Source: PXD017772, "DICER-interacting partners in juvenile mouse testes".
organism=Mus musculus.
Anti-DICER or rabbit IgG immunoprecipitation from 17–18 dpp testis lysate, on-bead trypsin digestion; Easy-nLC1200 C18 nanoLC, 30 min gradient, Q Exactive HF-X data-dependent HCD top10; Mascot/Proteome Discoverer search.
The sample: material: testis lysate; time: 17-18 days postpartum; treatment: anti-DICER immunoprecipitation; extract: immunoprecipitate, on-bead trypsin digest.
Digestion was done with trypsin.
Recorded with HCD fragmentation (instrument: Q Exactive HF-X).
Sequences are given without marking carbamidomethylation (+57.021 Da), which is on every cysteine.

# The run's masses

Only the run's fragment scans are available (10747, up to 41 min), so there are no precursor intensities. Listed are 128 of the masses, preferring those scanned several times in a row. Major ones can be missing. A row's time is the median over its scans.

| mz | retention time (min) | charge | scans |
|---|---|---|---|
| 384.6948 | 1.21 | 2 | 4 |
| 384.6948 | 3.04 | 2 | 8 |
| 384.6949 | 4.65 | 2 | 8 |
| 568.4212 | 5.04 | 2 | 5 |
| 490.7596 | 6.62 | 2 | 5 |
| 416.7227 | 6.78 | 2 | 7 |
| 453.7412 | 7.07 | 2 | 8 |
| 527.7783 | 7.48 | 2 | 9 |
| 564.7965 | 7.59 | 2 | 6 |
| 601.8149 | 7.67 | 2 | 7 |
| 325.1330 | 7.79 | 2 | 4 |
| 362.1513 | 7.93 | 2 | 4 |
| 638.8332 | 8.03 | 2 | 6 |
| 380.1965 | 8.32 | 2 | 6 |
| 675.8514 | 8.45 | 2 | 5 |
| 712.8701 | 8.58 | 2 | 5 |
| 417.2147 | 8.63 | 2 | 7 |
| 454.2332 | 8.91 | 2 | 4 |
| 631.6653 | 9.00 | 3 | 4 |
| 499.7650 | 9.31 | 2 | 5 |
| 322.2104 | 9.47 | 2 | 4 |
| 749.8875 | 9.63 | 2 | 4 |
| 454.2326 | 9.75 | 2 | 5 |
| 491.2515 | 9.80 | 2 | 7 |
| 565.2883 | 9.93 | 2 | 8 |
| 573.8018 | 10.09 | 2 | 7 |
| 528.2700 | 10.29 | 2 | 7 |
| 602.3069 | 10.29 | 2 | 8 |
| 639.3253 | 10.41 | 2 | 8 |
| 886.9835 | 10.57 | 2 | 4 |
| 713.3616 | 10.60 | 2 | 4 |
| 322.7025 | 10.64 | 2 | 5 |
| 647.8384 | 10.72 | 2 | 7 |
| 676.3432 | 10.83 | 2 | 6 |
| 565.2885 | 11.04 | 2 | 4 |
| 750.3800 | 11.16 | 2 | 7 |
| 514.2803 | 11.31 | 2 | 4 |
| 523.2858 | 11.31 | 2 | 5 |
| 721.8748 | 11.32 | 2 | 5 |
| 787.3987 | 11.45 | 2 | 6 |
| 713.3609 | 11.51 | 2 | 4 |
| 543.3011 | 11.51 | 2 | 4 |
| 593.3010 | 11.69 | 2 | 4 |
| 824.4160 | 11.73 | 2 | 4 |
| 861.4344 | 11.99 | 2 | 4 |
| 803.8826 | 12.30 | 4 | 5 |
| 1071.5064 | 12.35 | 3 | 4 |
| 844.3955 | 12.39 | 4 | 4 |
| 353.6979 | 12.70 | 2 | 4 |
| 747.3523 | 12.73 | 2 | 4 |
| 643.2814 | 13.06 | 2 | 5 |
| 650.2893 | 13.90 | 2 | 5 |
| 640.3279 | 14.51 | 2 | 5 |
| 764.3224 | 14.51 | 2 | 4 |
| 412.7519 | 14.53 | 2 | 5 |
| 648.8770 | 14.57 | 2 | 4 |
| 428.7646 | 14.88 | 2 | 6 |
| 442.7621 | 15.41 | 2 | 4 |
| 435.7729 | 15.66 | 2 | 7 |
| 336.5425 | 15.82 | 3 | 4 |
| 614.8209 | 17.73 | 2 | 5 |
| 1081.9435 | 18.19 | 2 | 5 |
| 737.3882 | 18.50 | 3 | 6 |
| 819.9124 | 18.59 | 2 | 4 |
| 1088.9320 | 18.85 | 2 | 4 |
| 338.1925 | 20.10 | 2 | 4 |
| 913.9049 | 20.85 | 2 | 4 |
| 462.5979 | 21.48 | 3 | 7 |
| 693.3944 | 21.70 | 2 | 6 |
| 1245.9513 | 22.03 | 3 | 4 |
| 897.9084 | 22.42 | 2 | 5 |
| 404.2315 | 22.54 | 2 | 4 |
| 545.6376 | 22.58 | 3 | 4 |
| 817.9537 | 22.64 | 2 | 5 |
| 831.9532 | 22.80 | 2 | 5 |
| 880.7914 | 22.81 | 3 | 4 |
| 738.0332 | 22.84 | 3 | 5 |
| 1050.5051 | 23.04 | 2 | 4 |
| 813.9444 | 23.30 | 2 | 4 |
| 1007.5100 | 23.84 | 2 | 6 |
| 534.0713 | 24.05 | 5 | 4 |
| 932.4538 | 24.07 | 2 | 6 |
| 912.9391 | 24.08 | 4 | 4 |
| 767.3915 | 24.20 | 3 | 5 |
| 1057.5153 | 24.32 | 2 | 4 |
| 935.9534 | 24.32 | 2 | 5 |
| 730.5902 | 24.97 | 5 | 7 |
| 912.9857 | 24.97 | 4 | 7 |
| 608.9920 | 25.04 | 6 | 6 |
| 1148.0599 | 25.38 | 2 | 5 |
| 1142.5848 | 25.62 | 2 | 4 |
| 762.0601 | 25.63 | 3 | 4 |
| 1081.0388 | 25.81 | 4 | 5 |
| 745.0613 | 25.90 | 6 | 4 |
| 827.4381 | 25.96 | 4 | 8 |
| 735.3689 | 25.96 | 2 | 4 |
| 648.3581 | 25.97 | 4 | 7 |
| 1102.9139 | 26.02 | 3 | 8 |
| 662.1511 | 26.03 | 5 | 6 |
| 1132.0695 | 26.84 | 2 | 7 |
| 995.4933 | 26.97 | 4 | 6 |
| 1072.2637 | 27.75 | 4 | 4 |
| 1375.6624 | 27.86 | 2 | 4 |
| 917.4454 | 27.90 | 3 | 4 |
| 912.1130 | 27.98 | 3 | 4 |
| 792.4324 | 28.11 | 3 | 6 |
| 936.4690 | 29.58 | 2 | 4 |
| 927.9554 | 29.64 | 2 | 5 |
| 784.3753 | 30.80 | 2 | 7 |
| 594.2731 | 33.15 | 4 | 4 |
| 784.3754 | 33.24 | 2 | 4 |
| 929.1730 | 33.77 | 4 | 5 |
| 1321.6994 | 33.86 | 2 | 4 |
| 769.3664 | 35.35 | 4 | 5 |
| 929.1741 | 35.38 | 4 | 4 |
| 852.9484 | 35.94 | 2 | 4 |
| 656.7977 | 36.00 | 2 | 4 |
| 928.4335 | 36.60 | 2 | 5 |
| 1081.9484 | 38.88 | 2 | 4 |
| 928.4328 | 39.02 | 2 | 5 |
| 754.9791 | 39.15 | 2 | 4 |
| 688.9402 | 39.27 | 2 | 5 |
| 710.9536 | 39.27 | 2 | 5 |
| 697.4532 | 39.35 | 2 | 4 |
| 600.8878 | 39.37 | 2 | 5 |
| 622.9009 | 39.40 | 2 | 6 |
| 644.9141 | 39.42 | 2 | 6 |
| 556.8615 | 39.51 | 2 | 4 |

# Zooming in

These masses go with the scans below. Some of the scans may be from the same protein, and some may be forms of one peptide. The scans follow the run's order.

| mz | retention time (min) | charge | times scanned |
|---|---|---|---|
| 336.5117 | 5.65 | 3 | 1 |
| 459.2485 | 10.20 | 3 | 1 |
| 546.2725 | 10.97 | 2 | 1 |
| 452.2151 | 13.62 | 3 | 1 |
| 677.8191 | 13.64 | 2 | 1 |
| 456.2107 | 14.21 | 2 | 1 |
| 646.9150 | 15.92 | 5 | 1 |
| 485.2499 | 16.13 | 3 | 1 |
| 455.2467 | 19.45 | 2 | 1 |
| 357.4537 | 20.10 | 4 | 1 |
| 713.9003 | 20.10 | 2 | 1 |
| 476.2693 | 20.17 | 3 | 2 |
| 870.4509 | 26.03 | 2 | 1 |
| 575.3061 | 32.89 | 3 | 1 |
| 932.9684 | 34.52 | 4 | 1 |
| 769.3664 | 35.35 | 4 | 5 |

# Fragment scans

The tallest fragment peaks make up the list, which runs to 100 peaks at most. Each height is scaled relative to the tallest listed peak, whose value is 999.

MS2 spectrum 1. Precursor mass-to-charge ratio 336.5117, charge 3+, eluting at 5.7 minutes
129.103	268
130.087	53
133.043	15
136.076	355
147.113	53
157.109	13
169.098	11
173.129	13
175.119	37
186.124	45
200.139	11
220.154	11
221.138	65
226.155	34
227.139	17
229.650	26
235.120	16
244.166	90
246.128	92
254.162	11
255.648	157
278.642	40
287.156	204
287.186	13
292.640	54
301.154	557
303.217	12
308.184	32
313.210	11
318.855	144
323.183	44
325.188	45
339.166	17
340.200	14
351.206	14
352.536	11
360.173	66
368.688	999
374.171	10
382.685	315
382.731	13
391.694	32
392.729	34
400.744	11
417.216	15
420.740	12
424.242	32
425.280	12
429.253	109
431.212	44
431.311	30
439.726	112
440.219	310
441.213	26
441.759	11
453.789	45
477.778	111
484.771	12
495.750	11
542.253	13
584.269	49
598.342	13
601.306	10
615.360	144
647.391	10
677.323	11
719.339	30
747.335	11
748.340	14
Candidates, best first:
  RRQCYPK [high]
Source protein: Endoribonuclease Dicer (Dicer1, Q8R418)
Assignments:
147.113  y1
244.166  y2
313.210  b2
157.109  b2²⁺
221.138  b3²⁺
301.154  b4²⁺
382.685  b5²⁺
431.212  b6²⁺
129.103  y1-H2O
130.087  y1-NH3
226.155  y2-H2O
227.139  y2-NH3
424.242  b3-NH3
584.269  b4-NH3
292.640  b4-NH3²⁺
747.335  b5-NH3
374.171  b5-NH3²⁺
133.043  immonium C(cam)
136.076  immonium Y

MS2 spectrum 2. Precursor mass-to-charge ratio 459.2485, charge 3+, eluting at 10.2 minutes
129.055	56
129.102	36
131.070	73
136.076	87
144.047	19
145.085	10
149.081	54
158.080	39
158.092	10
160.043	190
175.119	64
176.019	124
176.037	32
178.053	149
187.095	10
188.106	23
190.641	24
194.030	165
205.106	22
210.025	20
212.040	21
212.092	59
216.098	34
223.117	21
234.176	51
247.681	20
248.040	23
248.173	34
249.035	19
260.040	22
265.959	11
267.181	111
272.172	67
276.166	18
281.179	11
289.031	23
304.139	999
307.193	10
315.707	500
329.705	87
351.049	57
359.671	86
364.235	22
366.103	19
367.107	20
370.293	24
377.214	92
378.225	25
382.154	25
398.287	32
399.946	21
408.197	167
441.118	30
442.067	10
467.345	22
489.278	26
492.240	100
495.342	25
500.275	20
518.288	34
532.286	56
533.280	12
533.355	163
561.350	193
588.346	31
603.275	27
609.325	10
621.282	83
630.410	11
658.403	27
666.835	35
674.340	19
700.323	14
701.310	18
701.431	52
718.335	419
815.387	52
Candidates, best first:
  RKLYPPEDTTR [high]
Source protein: Endoribonuclease Dicer (Dicer1, Q8R418)
Assignments:
175.119  y1
276.166  y2
377.214  y3
492.240  y4
621.282  y5
718.335  y6
359.671  y6²⁺
815.387  y7
408.197  y7²⁺
398.287  b3
561.350  b4
281.179  b4²⁺
658.403  b5
329.705  b5²⁺
158.092  y1-NH3
603.275  y5-H2O
700.323  y6-H2O
701.310  y6-NH3
190.641  b3-H2O²⁺
272.172  b4-H2O²⁺
370.293  a3
533.355  a4
630.410  a5
136.076  immonium Y

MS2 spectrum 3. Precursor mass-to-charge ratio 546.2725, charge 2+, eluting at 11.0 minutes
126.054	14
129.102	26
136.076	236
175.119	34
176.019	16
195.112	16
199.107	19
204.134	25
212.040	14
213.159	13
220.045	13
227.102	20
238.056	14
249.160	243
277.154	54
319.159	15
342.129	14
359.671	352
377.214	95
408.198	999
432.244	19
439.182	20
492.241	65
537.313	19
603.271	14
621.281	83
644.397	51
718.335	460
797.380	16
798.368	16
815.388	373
Compared with scan 2, this peptide measures about 284.19 Da lighter. The peaks in common include scan 2's y1, y3, y4, y5, y6, y6²⁺, y7 and y7²⁺. Moved by the same mass: that scan's b4 to 277.154 (b2 here).
Candidates, best first:
  LYPPEDTTR [high]
Source protein: Endoribonuclease Dicer (Dicer1, Q8R418)
Assignments:
175.119  y1
377.214  y3
492.241  y4
621.281  y5
718.335  y6
359.671  y6²⁺
815.388  y7
408.198  y7²⁺
277.154  b2
603.271  y5-H2O
797.380  y7-H2O
798.368  b7-H2O
249.160  a2
195.112  int(PP)
199.107  int(PE-CO)
227.102  int(PE)
342.129  int(PED)
439.182  int(PPED)
136.076  immonium Y

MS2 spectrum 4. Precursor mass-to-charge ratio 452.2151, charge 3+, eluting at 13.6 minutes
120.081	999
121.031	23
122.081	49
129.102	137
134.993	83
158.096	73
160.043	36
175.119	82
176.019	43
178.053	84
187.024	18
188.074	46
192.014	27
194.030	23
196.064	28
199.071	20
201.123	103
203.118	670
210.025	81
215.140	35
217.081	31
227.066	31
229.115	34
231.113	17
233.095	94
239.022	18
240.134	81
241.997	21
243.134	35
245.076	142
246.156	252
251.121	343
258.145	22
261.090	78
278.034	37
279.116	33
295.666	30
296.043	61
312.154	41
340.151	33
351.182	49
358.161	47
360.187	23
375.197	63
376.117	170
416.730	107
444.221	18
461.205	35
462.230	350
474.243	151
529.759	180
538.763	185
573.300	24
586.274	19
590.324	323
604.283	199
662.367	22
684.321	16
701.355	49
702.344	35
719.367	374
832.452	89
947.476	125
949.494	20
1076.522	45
Candidates, best first:
  FMEDIEKSEAR [high]
Source protein: Endoribonuclease Dicer (Dicer1, Q8R418)
Assignments:
175.119  y1
246.156  y2
375.197  y3
462.230  y4
590.324  y5
295.666  y5²⁺
719.367  y6
360.187  y6²⁺
832.452  y7
416.730  y7²⁺
947.476  y8
474.243  y8²⁺
1076.522  y9
538.763  y9²⁺
604.283  y10²⁺
279.116  b2
444.221  y4-H2O
573.300  y5-NH3
701.355  y6-H2O
702.344  y6-NH3
351.182  y6-H2O²⁺
529.759  y9-H2O²⁺
251.121  a2
199.071  int(SE-H2O)
215.140  int(IE-CO)
217.081  int(SE)
227.066  int(ED-H2O)
233.095  int(ME-CO)
240.134  int(EK-H2O)
243.134  int(IE)
245.076  int(ED)
258.145  int(EK)
261.090  int(ME)
340.151  int(EDI-H2O)
358.161  int(EDI)
376.117  int(MED)
120.081  immonium F

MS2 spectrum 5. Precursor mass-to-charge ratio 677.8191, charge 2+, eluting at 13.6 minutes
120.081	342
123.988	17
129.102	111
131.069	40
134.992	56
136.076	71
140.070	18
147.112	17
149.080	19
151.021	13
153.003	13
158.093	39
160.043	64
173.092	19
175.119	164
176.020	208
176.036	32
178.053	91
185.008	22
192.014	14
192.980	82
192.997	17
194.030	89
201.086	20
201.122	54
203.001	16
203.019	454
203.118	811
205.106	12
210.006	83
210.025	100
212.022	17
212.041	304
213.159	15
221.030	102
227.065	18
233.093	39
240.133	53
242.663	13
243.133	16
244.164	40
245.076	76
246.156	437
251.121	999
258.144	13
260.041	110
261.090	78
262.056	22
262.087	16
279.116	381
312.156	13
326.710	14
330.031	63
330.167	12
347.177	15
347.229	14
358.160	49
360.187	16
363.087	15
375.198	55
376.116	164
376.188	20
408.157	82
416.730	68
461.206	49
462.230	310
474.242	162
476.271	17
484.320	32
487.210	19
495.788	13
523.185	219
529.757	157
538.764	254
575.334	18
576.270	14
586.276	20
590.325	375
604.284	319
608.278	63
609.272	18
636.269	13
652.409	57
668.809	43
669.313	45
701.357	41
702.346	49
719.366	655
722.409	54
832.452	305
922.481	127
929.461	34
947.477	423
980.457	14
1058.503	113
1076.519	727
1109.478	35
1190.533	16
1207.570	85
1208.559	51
Same neutral mass as scan 4, in a different charge state and at about the same time. The peaks in common include that scan's y6²⁺, y7, y7²⁺, y8, y8²⁺, y9, y9²⁺ and y10²⁺.
Candidates, best first:
  FMEDIEKSEAR [high]
Source protein: Endoribonuclease Dicer (Dicer1, Q8R418)
Assignments:
175.119  y1
246.156  y2
375.198  y3
462.230  y4
590.325  y5
719.366  y6
360.187  y6²⁺
832.452  y7
416.730  y7²⁺
947.477  y8
474.242  y8²⁺
1076.519  y9
538.764  y9²⁺
1207.570  y10
604.284  y10²⁺
279.116  b2
408.157  b3
523.185  b4
636.269  b5
1109.478  b9
158.093  y1-NH3
701.357  y6-H2O
702.346  y6-NH3
929.461  y8-H2O
1058.503  y9-H2O
529.757  y9-H2O²⁺
1190.533  y10-NH3
251.121  a2
608.278  a5
668.809  precursor-H2O²⁺
173.092  int(EA-CO)
201.086  int(EA)
227.065  int(ED-H2O)
233.093  int(ME-CO)
240.133  int(EK-H2O)
243.133  int(IE)
245.076  int(ED)
258.144  int(EK)
261.090  int(ME)
358.160  int(EDI)
376.116  int(MED)
120.081  immonium F
669.313  precursor-H2O²⁺ 13C

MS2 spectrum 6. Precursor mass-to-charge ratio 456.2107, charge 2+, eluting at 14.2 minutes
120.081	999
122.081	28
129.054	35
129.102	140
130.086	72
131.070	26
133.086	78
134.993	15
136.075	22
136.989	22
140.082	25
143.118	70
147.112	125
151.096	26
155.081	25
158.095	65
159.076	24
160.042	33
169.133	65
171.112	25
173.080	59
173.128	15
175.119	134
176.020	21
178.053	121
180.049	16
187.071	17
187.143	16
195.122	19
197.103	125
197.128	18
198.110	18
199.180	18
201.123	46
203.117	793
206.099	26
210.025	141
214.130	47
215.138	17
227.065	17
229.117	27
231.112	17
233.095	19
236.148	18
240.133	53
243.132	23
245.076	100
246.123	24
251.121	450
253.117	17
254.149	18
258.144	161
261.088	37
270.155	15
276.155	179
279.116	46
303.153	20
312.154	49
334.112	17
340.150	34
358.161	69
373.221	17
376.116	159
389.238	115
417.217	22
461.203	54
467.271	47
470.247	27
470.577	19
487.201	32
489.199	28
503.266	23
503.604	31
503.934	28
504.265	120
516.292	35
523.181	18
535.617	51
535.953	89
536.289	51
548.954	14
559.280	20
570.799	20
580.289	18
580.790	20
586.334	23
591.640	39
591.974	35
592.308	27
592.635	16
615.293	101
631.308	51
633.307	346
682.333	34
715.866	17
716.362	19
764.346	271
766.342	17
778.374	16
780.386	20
Against scan 4, the neutral mass is about 443.22 Da lighter. The peaks in common include that scan's b2. Shifted by that mass: scan 4's y5 to 147.112 (y1 here), y6 to 276.155 (y2 here), y7 to 389.238 (y3 here), y8 to 504.265 (y4 here), y9 to 633.307 (y5 here).
Candidates, best first:
  FMEDIEK [high]
Source protein: Endoribonuclease Dicer (Dicer1, Q8R418)
Assignments:
147.112  y1
276.155  y2
389.238  y3
504.265  y4
633.307  y5
764.346  y6
279.116  b2
523.181  b4
129.102  y1-H2O
130.086  y1-NH3
258.144  y2-H2O
615.293  y5-H2O
251.121  a2
201.123  int(DI-CO)
215.138  int(IE-CO)
227.065  int(ED-H2O)
229.117  int(DI)
233.095  int(ME-CO)
243.132  int(IE)
245.076  int(ED)
261.088  int(ME)
340.150  int(EDI-H2O)
358.161  int(EDI)
376.116  int(MED)
487.201  int(EDIE)
489.199  int(MEDI)
120.081  immonium F

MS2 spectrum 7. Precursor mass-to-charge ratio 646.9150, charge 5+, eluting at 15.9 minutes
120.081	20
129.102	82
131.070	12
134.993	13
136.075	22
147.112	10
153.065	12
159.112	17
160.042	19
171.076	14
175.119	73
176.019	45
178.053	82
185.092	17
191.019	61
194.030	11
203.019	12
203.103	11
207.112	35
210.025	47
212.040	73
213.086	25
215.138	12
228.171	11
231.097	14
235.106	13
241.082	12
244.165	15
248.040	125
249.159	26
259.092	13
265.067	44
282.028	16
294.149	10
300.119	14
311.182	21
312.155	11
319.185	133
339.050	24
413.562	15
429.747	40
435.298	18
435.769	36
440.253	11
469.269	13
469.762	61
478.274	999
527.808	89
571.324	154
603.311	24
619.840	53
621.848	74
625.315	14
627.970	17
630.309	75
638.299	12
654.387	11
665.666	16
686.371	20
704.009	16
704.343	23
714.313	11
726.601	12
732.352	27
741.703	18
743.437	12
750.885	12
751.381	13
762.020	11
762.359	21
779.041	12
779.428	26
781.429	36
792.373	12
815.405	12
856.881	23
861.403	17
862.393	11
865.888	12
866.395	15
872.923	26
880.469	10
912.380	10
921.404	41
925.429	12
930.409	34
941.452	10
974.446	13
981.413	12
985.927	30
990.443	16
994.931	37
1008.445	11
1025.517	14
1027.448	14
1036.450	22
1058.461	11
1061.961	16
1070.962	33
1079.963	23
Candidates, best first:
  ETVKYEEELDLHDEEETSVPGRPGSTKR [high]
Source protein: Endoribonuclease Dicer (Dicer1, Q8R418)
Assignments:
175.119  y1
429.747  y8²⁺
478.274  y9²⁺
319.185  y9³⁺
527.808  y10²⁺
571.324  y11²⁺
621.848  y12²⁺
686.371  y13²⁺
750.885  y14²⁺
815.405  y15²⁺
872.923  y16²⁺
941.452  y17²⁺
627.970  y17³⁺
665.666  y18³⁺
704.009  y19³⁺
741.703  y20³⁺
231.097  b2
1008.445  b8
865.888  b14²⁺
930.409  b15²⁺
994.931  b16²⁺
469.269  y9-H2O²⁺
469.762  y9-NH3²⁺
213.086  b2-H2O
312.155  b3-H2O
440.253  b4-H2O
603.311  b5-H2O
732.352  b6-H2O
861.403  b7-H2O
990.443  b8-H2O
856.881  b14-H2O²⁺
921.404  b15-H2O²⁺
985.927  b16-H2O²⁺
1036.450  b17-H2O²⁺
1079.963  b18-H2O²⁺
203.103  a2
228.171  int(VK)
241.082  int(EE-H2O)
259.092  int(EE)
311.182  int(PGR)
136.075  immonium Y
704.343  y19³⁺ 13C
751.381  y14²⁺ 13C
866.395  b14²⁺ 13C

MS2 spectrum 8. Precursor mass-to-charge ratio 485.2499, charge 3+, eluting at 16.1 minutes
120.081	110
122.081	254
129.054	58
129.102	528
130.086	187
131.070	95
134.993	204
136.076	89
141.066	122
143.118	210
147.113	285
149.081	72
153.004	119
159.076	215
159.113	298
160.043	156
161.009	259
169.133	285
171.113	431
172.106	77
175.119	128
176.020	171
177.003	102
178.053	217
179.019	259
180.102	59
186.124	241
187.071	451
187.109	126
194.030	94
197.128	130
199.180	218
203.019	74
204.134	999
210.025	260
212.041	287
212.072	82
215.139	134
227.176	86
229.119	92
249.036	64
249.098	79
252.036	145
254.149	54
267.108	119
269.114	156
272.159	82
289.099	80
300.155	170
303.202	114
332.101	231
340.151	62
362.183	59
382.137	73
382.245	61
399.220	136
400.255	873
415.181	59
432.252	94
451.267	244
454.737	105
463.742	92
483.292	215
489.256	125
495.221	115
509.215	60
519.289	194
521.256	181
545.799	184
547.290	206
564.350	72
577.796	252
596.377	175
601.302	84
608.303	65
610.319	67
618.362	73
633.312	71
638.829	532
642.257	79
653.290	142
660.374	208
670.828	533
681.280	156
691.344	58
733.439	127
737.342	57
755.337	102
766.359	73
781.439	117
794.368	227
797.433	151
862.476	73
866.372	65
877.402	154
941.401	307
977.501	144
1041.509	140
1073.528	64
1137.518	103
Candidates, best first:
  IGELDEHLM(+15.99)PVGK [high]
Source protein: Endoribonuclease Dicer (Dicer1, Q8R418)
Assignments:
147.113  y1
204.134  y2
303.202  y3
400.255  y4
547.290  y5
660.374  y6
797.433  y7
399.220  y7²⁺
463.742  y8²⁺
1041.509  y9
521.256  y9²⁺
577.796  y10²⁺
670.828  y12²⁺
171.113  b2
300.155  b3
794.368  b7
129.102  y1-H2O
130.086  y1-NH3
186.124  y2-H2O
187.109  y2-NH3
382.245  y4-H2O
483.292  y5-CH4SO
596.377  y6-CH4SO
733.439  y7-CH4SO
862.476  y8-CH4SO
454.737  y8-H2O²⁺
977.501  y9-CH4SO
489.256  y9-CH4SO²⁺
545.799  y10-CH4SO²⁺
633.312  y11-H2O²⁺
638.829  y12-CH4SO²⁺
143.118  a2
272.159  a3
254.149  int(PVG)
382.137  int(DEH)
415.181  int(GELD)
495.221  int(LDEH)

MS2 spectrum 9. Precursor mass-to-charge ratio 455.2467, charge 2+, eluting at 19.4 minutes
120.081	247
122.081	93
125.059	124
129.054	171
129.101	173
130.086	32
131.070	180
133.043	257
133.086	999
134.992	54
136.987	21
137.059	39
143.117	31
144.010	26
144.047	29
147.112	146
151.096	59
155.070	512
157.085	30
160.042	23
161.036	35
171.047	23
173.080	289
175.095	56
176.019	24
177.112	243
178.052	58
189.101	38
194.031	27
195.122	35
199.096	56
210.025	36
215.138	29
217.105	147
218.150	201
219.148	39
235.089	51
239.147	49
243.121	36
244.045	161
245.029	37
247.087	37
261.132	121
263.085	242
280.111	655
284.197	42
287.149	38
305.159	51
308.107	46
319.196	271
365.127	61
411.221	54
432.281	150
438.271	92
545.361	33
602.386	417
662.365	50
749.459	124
Candidates, best first:
  CFGILTAK [high]
Source protein: Endoribonuclease Dicer (Dicer1, Q8R418)
Assignments:
147.112  y1
218.150  y2
319.196  y3
432.281  y4
545.361  y5
602.386  y6
749.459  y7
308.107  b2
365.127  b3
129.101  y1-H2O
130.086  y1-NH3
133.043  a1
280.111  a2
284.197  int(GIL)
120.081  immonium F

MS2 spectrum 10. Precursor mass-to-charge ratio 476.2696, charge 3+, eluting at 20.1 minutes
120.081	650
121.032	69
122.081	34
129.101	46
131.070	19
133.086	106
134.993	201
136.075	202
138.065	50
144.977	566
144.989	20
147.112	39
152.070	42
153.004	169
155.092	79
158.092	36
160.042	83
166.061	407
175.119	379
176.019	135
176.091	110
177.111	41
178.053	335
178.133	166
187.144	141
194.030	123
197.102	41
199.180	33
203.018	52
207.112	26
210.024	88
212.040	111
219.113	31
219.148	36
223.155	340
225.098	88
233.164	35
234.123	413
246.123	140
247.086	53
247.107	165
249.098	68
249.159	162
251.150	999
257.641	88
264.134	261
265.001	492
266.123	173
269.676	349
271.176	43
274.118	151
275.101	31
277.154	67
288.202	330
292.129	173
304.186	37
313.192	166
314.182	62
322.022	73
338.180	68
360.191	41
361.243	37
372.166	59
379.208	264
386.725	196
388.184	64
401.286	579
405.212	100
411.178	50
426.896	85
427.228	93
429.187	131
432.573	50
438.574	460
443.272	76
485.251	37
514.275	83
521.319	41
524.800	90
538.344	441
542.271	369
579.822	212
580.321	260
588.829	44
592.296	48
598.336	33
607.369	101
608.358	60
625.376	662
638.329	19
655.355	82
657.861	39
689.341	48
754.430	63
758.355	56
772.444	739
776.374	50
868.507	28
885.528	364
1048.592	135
Candidates, best first:
  LHQYIFSHILR [high]
Source protein: Endoribonuclease Dicer (Dicer1, Q8R418)
Assignments:
175.119  y1
288.202  y2
401.286  y3
538.344  y4
269.676  y4²⁺
625.376  y5
313.192  y5²⁺
772.444  y6
386.725  y6²⁺
885.528  y7
443.272  y7²⁺
1048.592  y8
524.800  y8²⁺
588.829  y9²⁺
438.574  y10³⁺
251.150  b2
379.208  b3
542.271  b4
655.355  b5
158.092  y1-NH3
271.176  y2-NH3
521.319  y4-NH3
607.369  y5-H2O
304.186  y5-H2O²⁺
754.430  y6-H2O
868.507  y7-NH3
579.822  y9-H2O²⁺
580.321  y9-NH3²⁺
638.329  b5-NH3
223.155  a2
514.275  a4
197.102  int(SH-CO)
225.098  int(SH)
249.159  int(YI-CO)
264.134  int(QY-CO)
266.123  int(HQ)
277.154  int(YI)
292.129  int(QY)
338.180  int(SHI)
372.166  int(FSH)
405.212  int(QYI)
429.187  int(HQY)
485.251  int(IFSH)
120.081  immonium F
136.075  immonium Y

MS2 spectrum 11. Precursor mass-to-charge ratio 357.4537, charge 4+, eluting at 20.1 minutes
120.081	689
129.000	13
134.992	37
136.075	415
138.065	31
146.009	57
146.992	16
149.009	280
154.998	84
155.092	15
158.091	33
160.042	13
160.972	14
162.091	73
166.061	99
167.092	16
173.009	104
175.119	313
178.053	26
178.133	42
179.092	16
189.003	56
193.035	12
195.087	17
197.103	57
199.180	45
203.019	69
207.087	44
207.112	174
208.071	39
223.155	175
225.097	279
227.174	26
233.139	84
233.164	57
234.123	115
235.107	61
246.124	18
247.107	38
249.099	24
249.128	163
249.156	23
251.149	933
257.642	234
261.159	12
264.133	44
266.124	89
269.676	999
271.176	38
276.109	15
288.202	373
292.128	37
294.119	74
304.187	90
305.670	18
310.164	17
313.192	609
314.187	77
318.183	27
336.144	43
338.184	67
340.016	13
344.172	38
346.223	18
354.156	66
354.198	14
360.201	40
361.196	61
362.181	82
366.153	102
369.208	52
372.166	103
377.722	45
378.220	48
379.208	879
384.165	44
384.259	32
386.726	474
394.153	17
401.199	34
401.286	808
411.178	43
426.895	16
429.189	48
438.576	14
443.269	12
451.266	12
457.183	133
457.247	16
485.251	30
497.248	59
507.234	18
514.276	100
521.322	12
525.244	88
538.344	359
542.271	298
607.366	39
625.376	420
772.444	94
The same neutral mass as scan 10, in a different charge state and at about the same time. Recurring here: scan 10's y4, y4²⁺, y5, y5²⁺, y6, y6²⁺, y7²⁺ and y10³⁺.
Candidates, best first:
  LHQYIFSHILR [high]
Source protein: Endoribonuclease Dicer (Dicer1, Q8R418)
Assignments:
175.119  y1
288.202  y2
401.286  y3
538.344  y4
269.676  y4²⁺
625.376  y5
313.192  y5²⁺
772.444  y6
386.726  y6²⁺
443.269  y7²⁺
438.576  y10³⁺
251.149  b2
379.208  b3
542.271  b4
158.091  y1-NH3
271.176  y2-NH3
384.259  y3-NH3
521.322  y4-NH3
607.366  y5-H2O
304.187  y5-H2O²⁺
377.722  y6-H2O²⁺
233.139  b2-H2O
361.196  b3-H2O
362.181  b3-NH3
525.244  b4-NH3
223.155  a2
514.276  a4
197.103  int(SH-CO)
199.180  int(IL-CO)
207.087  int(SH-H2O)
207.112  int(FS-CO)
225.097  int(SH)
227.174  int(IL)
233.164  int(IF-CO)
235.107  int(FS)
261.159  int(IF)
264.133  int(QY-CO)
266.124  int(HQ)
292.128  int(QY)
338.184  int(SHI)
354.156  int(FSH-H2O)
372.166  int(FSH)
429.189  int(HQY)
451.266  int(SHIL)
485.251  int(IFSH)
120.081  immonium F
136.075  immonium Y

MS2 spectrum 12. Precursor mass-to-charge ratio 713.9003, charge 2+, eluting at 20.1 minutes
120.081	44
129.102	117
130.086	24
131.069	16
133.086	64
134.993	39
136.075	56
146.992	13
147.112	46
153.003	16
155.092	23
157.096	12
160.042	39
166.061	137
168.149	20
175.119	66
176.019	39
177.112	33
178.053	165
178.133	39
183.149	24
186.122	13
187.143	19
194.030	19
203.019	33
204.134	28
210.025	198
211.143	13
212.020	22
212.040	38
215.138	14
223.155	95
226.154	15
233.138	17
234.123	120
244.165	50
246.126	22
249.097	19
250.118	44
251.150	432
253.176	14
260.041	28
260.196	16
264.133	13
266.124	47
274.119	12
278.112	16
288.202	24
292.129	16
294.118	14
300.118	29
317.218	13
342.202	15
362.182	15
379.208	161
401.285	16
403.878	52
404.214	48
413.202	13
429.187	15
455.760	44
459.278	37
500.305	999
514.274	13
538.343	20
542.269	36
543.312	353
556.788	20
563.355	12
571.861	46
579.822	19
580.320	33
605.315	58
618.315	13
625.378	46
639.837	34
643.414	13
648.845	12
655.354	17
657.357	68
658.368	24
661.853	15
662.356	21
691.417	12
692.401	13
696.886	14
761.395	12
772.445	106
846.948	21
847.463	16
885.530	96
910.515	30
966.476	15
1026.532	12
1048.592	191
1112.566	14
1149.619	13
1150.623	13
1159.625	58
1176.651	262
The same neutral mass as scan 11, at another charge and at about the same time. Recurring here: that scan's b3, b4, y1, y2, y3, y4, y5 and y6.
Candidates, best first:
  LHQYIFSHILR [high]
Source protein: Endoribonuclease Dicer (Dicer1, Q8R418)
Assignments:
175.119  y1
288.202  y2
401.285  y3
538.343  y4
625.378  y5
772.445  y6
885.530  y7
1048.592  y8
1176.651  y9
657.357  y10²⁺
251.150  b2
379.208  b3
542.269  b4
655.354  b5
1159.625  y9-NH3
579.822  y9-H2O²⁺
580.320  y9-NH3²⁺
648.845  y10-NH3²⁺
233.138  b2-H2O
362.182  b3-NH3
223.155  a2
514.274  a4
429.187  int(HQY)
120.081  immonium F
136.075  immonium Y

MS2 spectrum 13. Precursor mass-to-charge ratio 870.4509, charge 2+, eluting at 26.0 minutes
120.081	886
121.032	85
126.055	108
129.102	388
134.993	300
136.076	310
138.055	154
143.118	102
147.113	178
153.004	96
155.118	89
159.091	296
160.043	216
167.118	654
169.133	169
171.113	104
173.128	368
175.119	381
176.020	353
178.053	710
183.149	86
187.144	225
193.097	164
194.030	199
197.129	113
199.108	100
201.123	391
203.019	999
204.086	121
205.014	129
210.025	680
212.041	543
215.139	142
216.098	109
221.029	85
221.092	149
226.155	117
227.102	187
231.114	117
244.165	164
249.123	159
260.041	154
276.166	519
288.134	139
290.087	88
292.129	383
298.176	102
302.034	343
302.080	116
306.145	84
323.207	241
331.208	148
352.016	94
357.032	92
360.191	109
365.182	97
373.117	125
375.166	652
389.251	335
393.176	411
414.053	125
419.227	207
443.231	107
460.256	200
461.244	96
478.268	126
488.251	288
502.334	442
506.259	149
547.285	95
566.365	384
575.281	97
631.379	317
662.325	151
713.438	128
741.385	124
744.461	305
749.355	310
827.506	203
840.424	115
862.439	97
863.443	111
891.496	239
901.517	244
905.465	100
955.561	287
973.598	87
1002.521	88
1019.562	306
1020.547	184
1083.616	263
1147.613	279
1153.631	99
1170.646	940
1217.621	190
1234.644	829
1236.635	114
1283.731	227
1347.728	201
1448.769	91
Candidates, best first:
  SGFTLSQQM(+15.99)LELITR [high]
Source protein: Endoribonuclease Dicer (Dicer1, Q8R418)
Assignments:
175.119  y1
276.166  y2
389.251  y3
502.334  y4
631.379  y5
744.461  y6
891.496  y7
1019.562  y8
1147.613  y9
1234.644  y10
1347.728  y11
1448.769  y12
292.129  b3
393.176  b4
506.259  b5
955.561  y8-CH4SO
1002.521  y8-NH3
1083.616  y9-CH4SO
1170.646  y10-CH4SO
1217.621  y10-NH3
1283.731  y11-CH4SO
375.166  b4-H2O
488.251  b5-H2O
575.281  b6-H2O
365.182  a4
478.268  a5
288.134  int(GFT-H2O)
306.145  int(GFT)
419.227  int(GFTL)
120.081  immonium F

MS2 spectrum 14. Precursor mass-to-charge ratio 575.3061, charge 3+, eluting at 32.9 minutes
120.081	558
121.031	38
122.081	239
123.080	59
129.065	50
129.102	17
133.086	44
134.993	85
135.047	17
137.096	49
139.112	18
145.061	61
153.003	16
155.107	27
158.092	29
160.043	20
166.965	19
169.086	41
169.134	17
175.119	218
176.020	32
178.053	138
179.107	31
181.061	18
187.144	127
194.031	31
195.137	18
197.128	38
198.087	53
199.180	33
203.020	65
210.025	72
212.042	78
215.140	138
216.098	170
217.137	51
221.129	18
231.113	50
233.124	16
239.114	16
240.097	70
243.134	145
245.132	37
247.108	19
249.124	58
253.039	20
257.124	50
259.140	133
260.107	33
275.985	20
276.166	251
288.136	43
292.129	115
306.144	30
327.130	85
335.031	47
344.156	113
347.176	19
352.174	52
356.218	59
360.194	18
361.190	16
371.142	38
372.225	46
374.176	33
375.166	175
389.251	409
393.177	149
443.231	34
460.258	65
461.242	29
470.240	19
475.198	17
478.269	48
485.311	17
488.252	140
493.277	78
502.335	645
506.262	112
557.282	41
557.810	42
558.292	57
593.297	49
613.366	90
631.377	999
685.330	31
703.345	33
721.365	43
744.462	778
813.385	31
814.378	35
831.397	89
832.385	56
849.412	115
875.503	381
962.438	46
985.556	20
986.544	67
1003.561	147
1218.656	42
Compared with scan 13, the neutral mass is about 15.99 Da lighter. The peaks in common include scan 13's b4, b5, y1, y2, y3, y4, y5 and y6. Moved by the same mass: that scan's y7 to 875.503, y8 to 1003.561, y10 to 1218.656.
Candidates, best first:
  SGFTLSQQMLELITR [high]
Source protein: Endoribonuclease Dicer (Dicer1, Q8R418)
Assignments:
175.119  y1
276.166  y2
389.251  y3
502.335  y4
631.377  y5
744.462  y6
875.503  y7
1003.561  y8
1218.656  y10
145.061  b2
292.129  b3
393.177  b4
506.262  b5
593.297  b6
849.412  b8
158.092  y1-NH3
259.140  y2-NH3
372.225  y3-NH3
485.311  y4-NH3
613.366  y5-H2O
985.556  y8-H2O
986.544  y8-NH3
493.277  y8-H2O²⁺
375.166  b4-H2O
488.252  b5-H2O
703.345  b7-H2O
831.397  b8-H2O
832.385  b8-NH3
962.438  b9-H2O
478.269  a5
187.144  int(TL-CO)
197.128  int(TL-H2O)
198.087  int(SQ-H2O)
215.140  int(TL)
216.098  int(SQ)
217.137  int(ML-CO)
221.129  int(FT-CO)
231.113  int(FT-H2O)
243.134  int(LE)
245.132  int(ML)
249.124  int(FT)
257.124  int(QQ)
260.107  int(QM)
288.136  int(GFT-H2O)
306.144  int(GFT)
344.156  int(SQQ)
356.218  int(LEL)
374.176  int(MLE)
475.198  int(SQQM)
120.081  immonium F

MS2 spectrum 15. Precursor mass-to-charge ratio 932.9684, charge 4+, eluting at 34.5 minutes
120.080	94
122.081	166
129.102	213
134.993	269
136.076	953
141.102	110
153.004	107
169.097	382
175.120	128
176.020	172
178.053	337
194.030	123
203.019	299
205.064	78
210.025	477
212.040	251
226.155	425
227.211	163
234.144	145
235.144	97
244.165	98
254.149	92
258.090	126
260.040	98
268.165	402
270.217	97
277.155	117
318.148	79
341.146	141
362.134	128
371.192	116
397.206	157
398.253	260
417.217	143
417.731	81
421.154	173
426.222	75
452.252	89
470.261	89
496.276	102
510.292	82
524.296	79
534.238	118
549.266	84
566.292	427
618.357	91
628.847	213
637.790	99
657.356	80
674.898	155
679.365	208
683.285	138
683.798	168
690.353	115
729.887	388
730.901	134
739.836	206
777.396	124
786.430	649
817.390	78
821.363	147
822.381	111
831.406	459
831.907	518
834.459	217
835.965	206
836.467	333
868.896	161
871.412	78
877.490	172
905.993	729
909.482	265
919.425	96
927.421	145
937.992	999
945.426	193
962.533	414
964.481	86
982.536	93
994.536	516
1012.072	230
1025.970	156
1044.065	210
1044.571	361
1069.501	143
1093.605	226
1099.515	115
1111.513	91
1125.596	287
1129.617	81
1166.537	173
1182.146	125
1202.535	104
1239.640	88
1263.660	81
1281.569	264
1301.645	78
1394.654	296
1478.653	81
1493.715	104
Candidates, best first:
  ESYPKPDQPCYLYVIGM(+15.99)VLTTPLPDELNFRR via the M+1 peak [high]
Source protein: Endoribonuclease Dicer (Dicer1, Q8R418)
Assignments:
175.120  y1
834.459  y6
417.731  y6²⁺
628.847  y10²⁺
679.365  y11²⁺
729.887  y12²⁺
786.430  y13²⁺
835.965  y14²⁺
909.482  y15²⁺
937.992  y16²⁺
994.536  y17²⁺
1044.065  y18²⁺
1125.596  y19²⁺
1182.146  y20²⁺
1263.660  y21²⁺
945.426  b8
1202.535  b10
683.285  b11²⁺
1478.653  b12
739.836  b12²⁺
821.363  b13²⁺
1239.640  y10-NH3
905.993  y16-CH4SO²⁺
962.533  y17-CH4SO²⁺
1012.072  y18-CH4SO²⁺
1093.605  y19-CH4SO²⁺
362.134  b3-H2O
927.421  b8-H2O
318.148  int(IGM(+15.99))
341.146  int(PDQ)
417.217  int(VIGM(+15.99))
421.154  int(PCY)
534.238  int(PCYL)
566.292  int(PKPDQ)
120.080  immonium F
136.076  immonium Y
836.467  y14²⁺ 13C
1044.571  y18²⁺ 13C

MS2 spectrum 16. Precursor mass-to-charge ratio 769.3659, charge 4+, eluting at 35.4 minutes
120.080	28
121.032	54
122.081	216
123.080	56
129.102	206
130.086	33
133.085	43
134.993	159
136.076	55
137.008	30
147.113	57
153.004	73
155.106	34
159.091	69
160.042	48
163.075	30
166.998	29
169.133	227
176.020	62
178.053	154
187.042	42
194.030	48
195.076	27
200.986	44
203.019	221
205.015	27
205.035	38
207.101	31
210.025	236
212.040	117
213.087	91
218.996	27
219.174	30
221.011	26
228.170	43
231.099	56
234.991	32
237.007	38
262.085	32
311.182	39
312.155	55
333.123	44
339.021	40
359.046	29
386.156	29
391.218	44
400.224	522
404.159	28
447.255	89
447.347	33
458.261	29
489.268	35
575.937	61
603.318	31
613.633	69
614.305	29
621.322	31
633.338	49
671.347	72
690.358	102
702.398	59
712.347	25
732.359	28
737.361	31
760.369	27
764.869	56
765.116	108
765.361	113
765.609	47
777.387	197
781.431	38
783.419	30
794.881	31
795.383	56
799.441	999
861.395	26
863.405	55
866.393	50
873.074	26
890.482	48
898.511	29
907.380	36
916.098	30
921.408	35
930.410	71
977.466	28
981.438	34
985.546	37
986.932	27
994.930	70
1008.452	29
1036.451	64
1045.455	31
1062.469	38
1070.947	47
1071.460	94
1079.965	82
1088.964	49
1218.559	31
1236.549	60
Against scan 7, this peptide measures about 156.10 Da lighter. Recurring here: that scan's b2, b8, b15²⁺ and b16²⁺. Moved by the same mass, divided by the ion's charge: that scan's y9²⁺ to 400.224 (y8²⁺ here), y15²⁺ to 737.361 (y14²⁺ here), y16²⁺ to 794.881 (y15²⁺ here), y17²⁺ to 863.405 (y16²⁺ here), y17³⁺ to 575.937 (y16³⁺ here).
Candidates, best first:
  ETVKYEEELDLHDEEETSVPGRPGSTK [high]
Source protein: Endoribonuclease Dicer (Dicer1, Q8R418)
Assignments:
147.113  y1
489.268  y5
702.398  y7
799.441  y8
400.224  y8²⁺
898.511  y9
985.546  y10
737.361  y14²⁺
794.881  y15²⁺
863.405  y16²⁺
575.937  y16³⁺
613.633  y17³⁺
977.466  y18²⁺
873.074  y23³⁺
231.099  b2
458.261  b4
621.322  b5
1008.452  b8
1236.549  b10
930.410  b15²⁺
994.930  b16²⁺
1045.455  b17²⁺
1088.964  b18²⁺
129.102  y1-H2O
130.086  y1-NH3
781.431  y8-H2O
391.218  y8-H2O²⁺
213.087  b2-H2O
312.155  b3-H2O
603.318  b5-H2O
732.359  b6-H2O
861.395  b7-H2O
1218.559  b10-H2O
921.408  b15-H2O²⁺
1036.451  b17-H2O²⁺
1079.965  b18-H2O²⁺
764.869  precursor-H2O⁴⁺
765.116  precursor-NH3⁴⁺
228.170  int(VK)
311.182  int(PGR)
136.076  immonium Y
765.361  precursor-NH3⁴⁺ 13C
765.609  precursor-NH3⁴⁺ 13C2
795.383  y15²⁺ 13C

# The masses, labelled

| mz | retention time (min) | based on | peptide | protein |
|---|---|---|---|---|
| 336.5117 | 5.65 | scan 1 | RRQCYPK | Dicer1 |
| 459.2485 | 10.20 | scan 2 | RKLYPPEDTTR | Dicer1 |
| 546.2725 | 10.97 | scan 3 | LYPPEDTTR | Dicer1 |
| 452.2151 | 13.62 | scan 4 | FMEDIEKSEAR | Dicer1 |
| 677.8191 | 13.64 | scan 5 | FMEDIEKSEAR | Dicer1 |
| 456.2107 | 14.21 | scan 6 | FMEDIEK | Dicer1 |
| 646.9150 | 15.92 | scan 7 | ETVKYEEELDLHDEEETSVPGRPGSTKR | Dicer1 |
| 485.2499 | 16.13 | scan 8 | IGELDEHLM(+15.99)PVGK | Dicer1 |
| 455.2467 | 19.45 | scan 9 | CFGILTAK | Dicer1 |
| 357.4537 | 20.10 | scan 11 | LHQYIFSHILR | Dicer1 |
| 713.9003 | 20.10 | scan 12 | LHQYIFSHILR | Dicer1 |
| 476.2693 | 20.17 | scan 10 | LHQYIFSHILR | Dicer1 |
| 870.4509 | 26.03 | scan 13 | SGFTLSQQM(+15.99)LELITR | Dicer1 |
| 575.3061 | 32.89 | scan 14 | SGFTLSQQMLELITR | Dicer1 |
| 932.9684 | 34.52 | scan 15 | ESYPKPDQPCYLYVIGM(+15.99)VLTTPLPDELNFRR via the M+1 peak | Dicer1 |
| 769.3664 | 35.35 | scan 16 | ETVKYEEELDLHDEEETSVPGRPGSTK | Dicer1 |

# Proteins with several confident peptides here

- Scans 1, 2, 3, 4, 5, 6, 7, 8, 9, 10, 11, 12, 13, 14, 15 and 16: 12 peptides of Endoribonuclease Dicer (Dicer1, Q8R418). These scans cover residues 705-751, 759-808, 834-859 and 896-906 of its 1916 residues.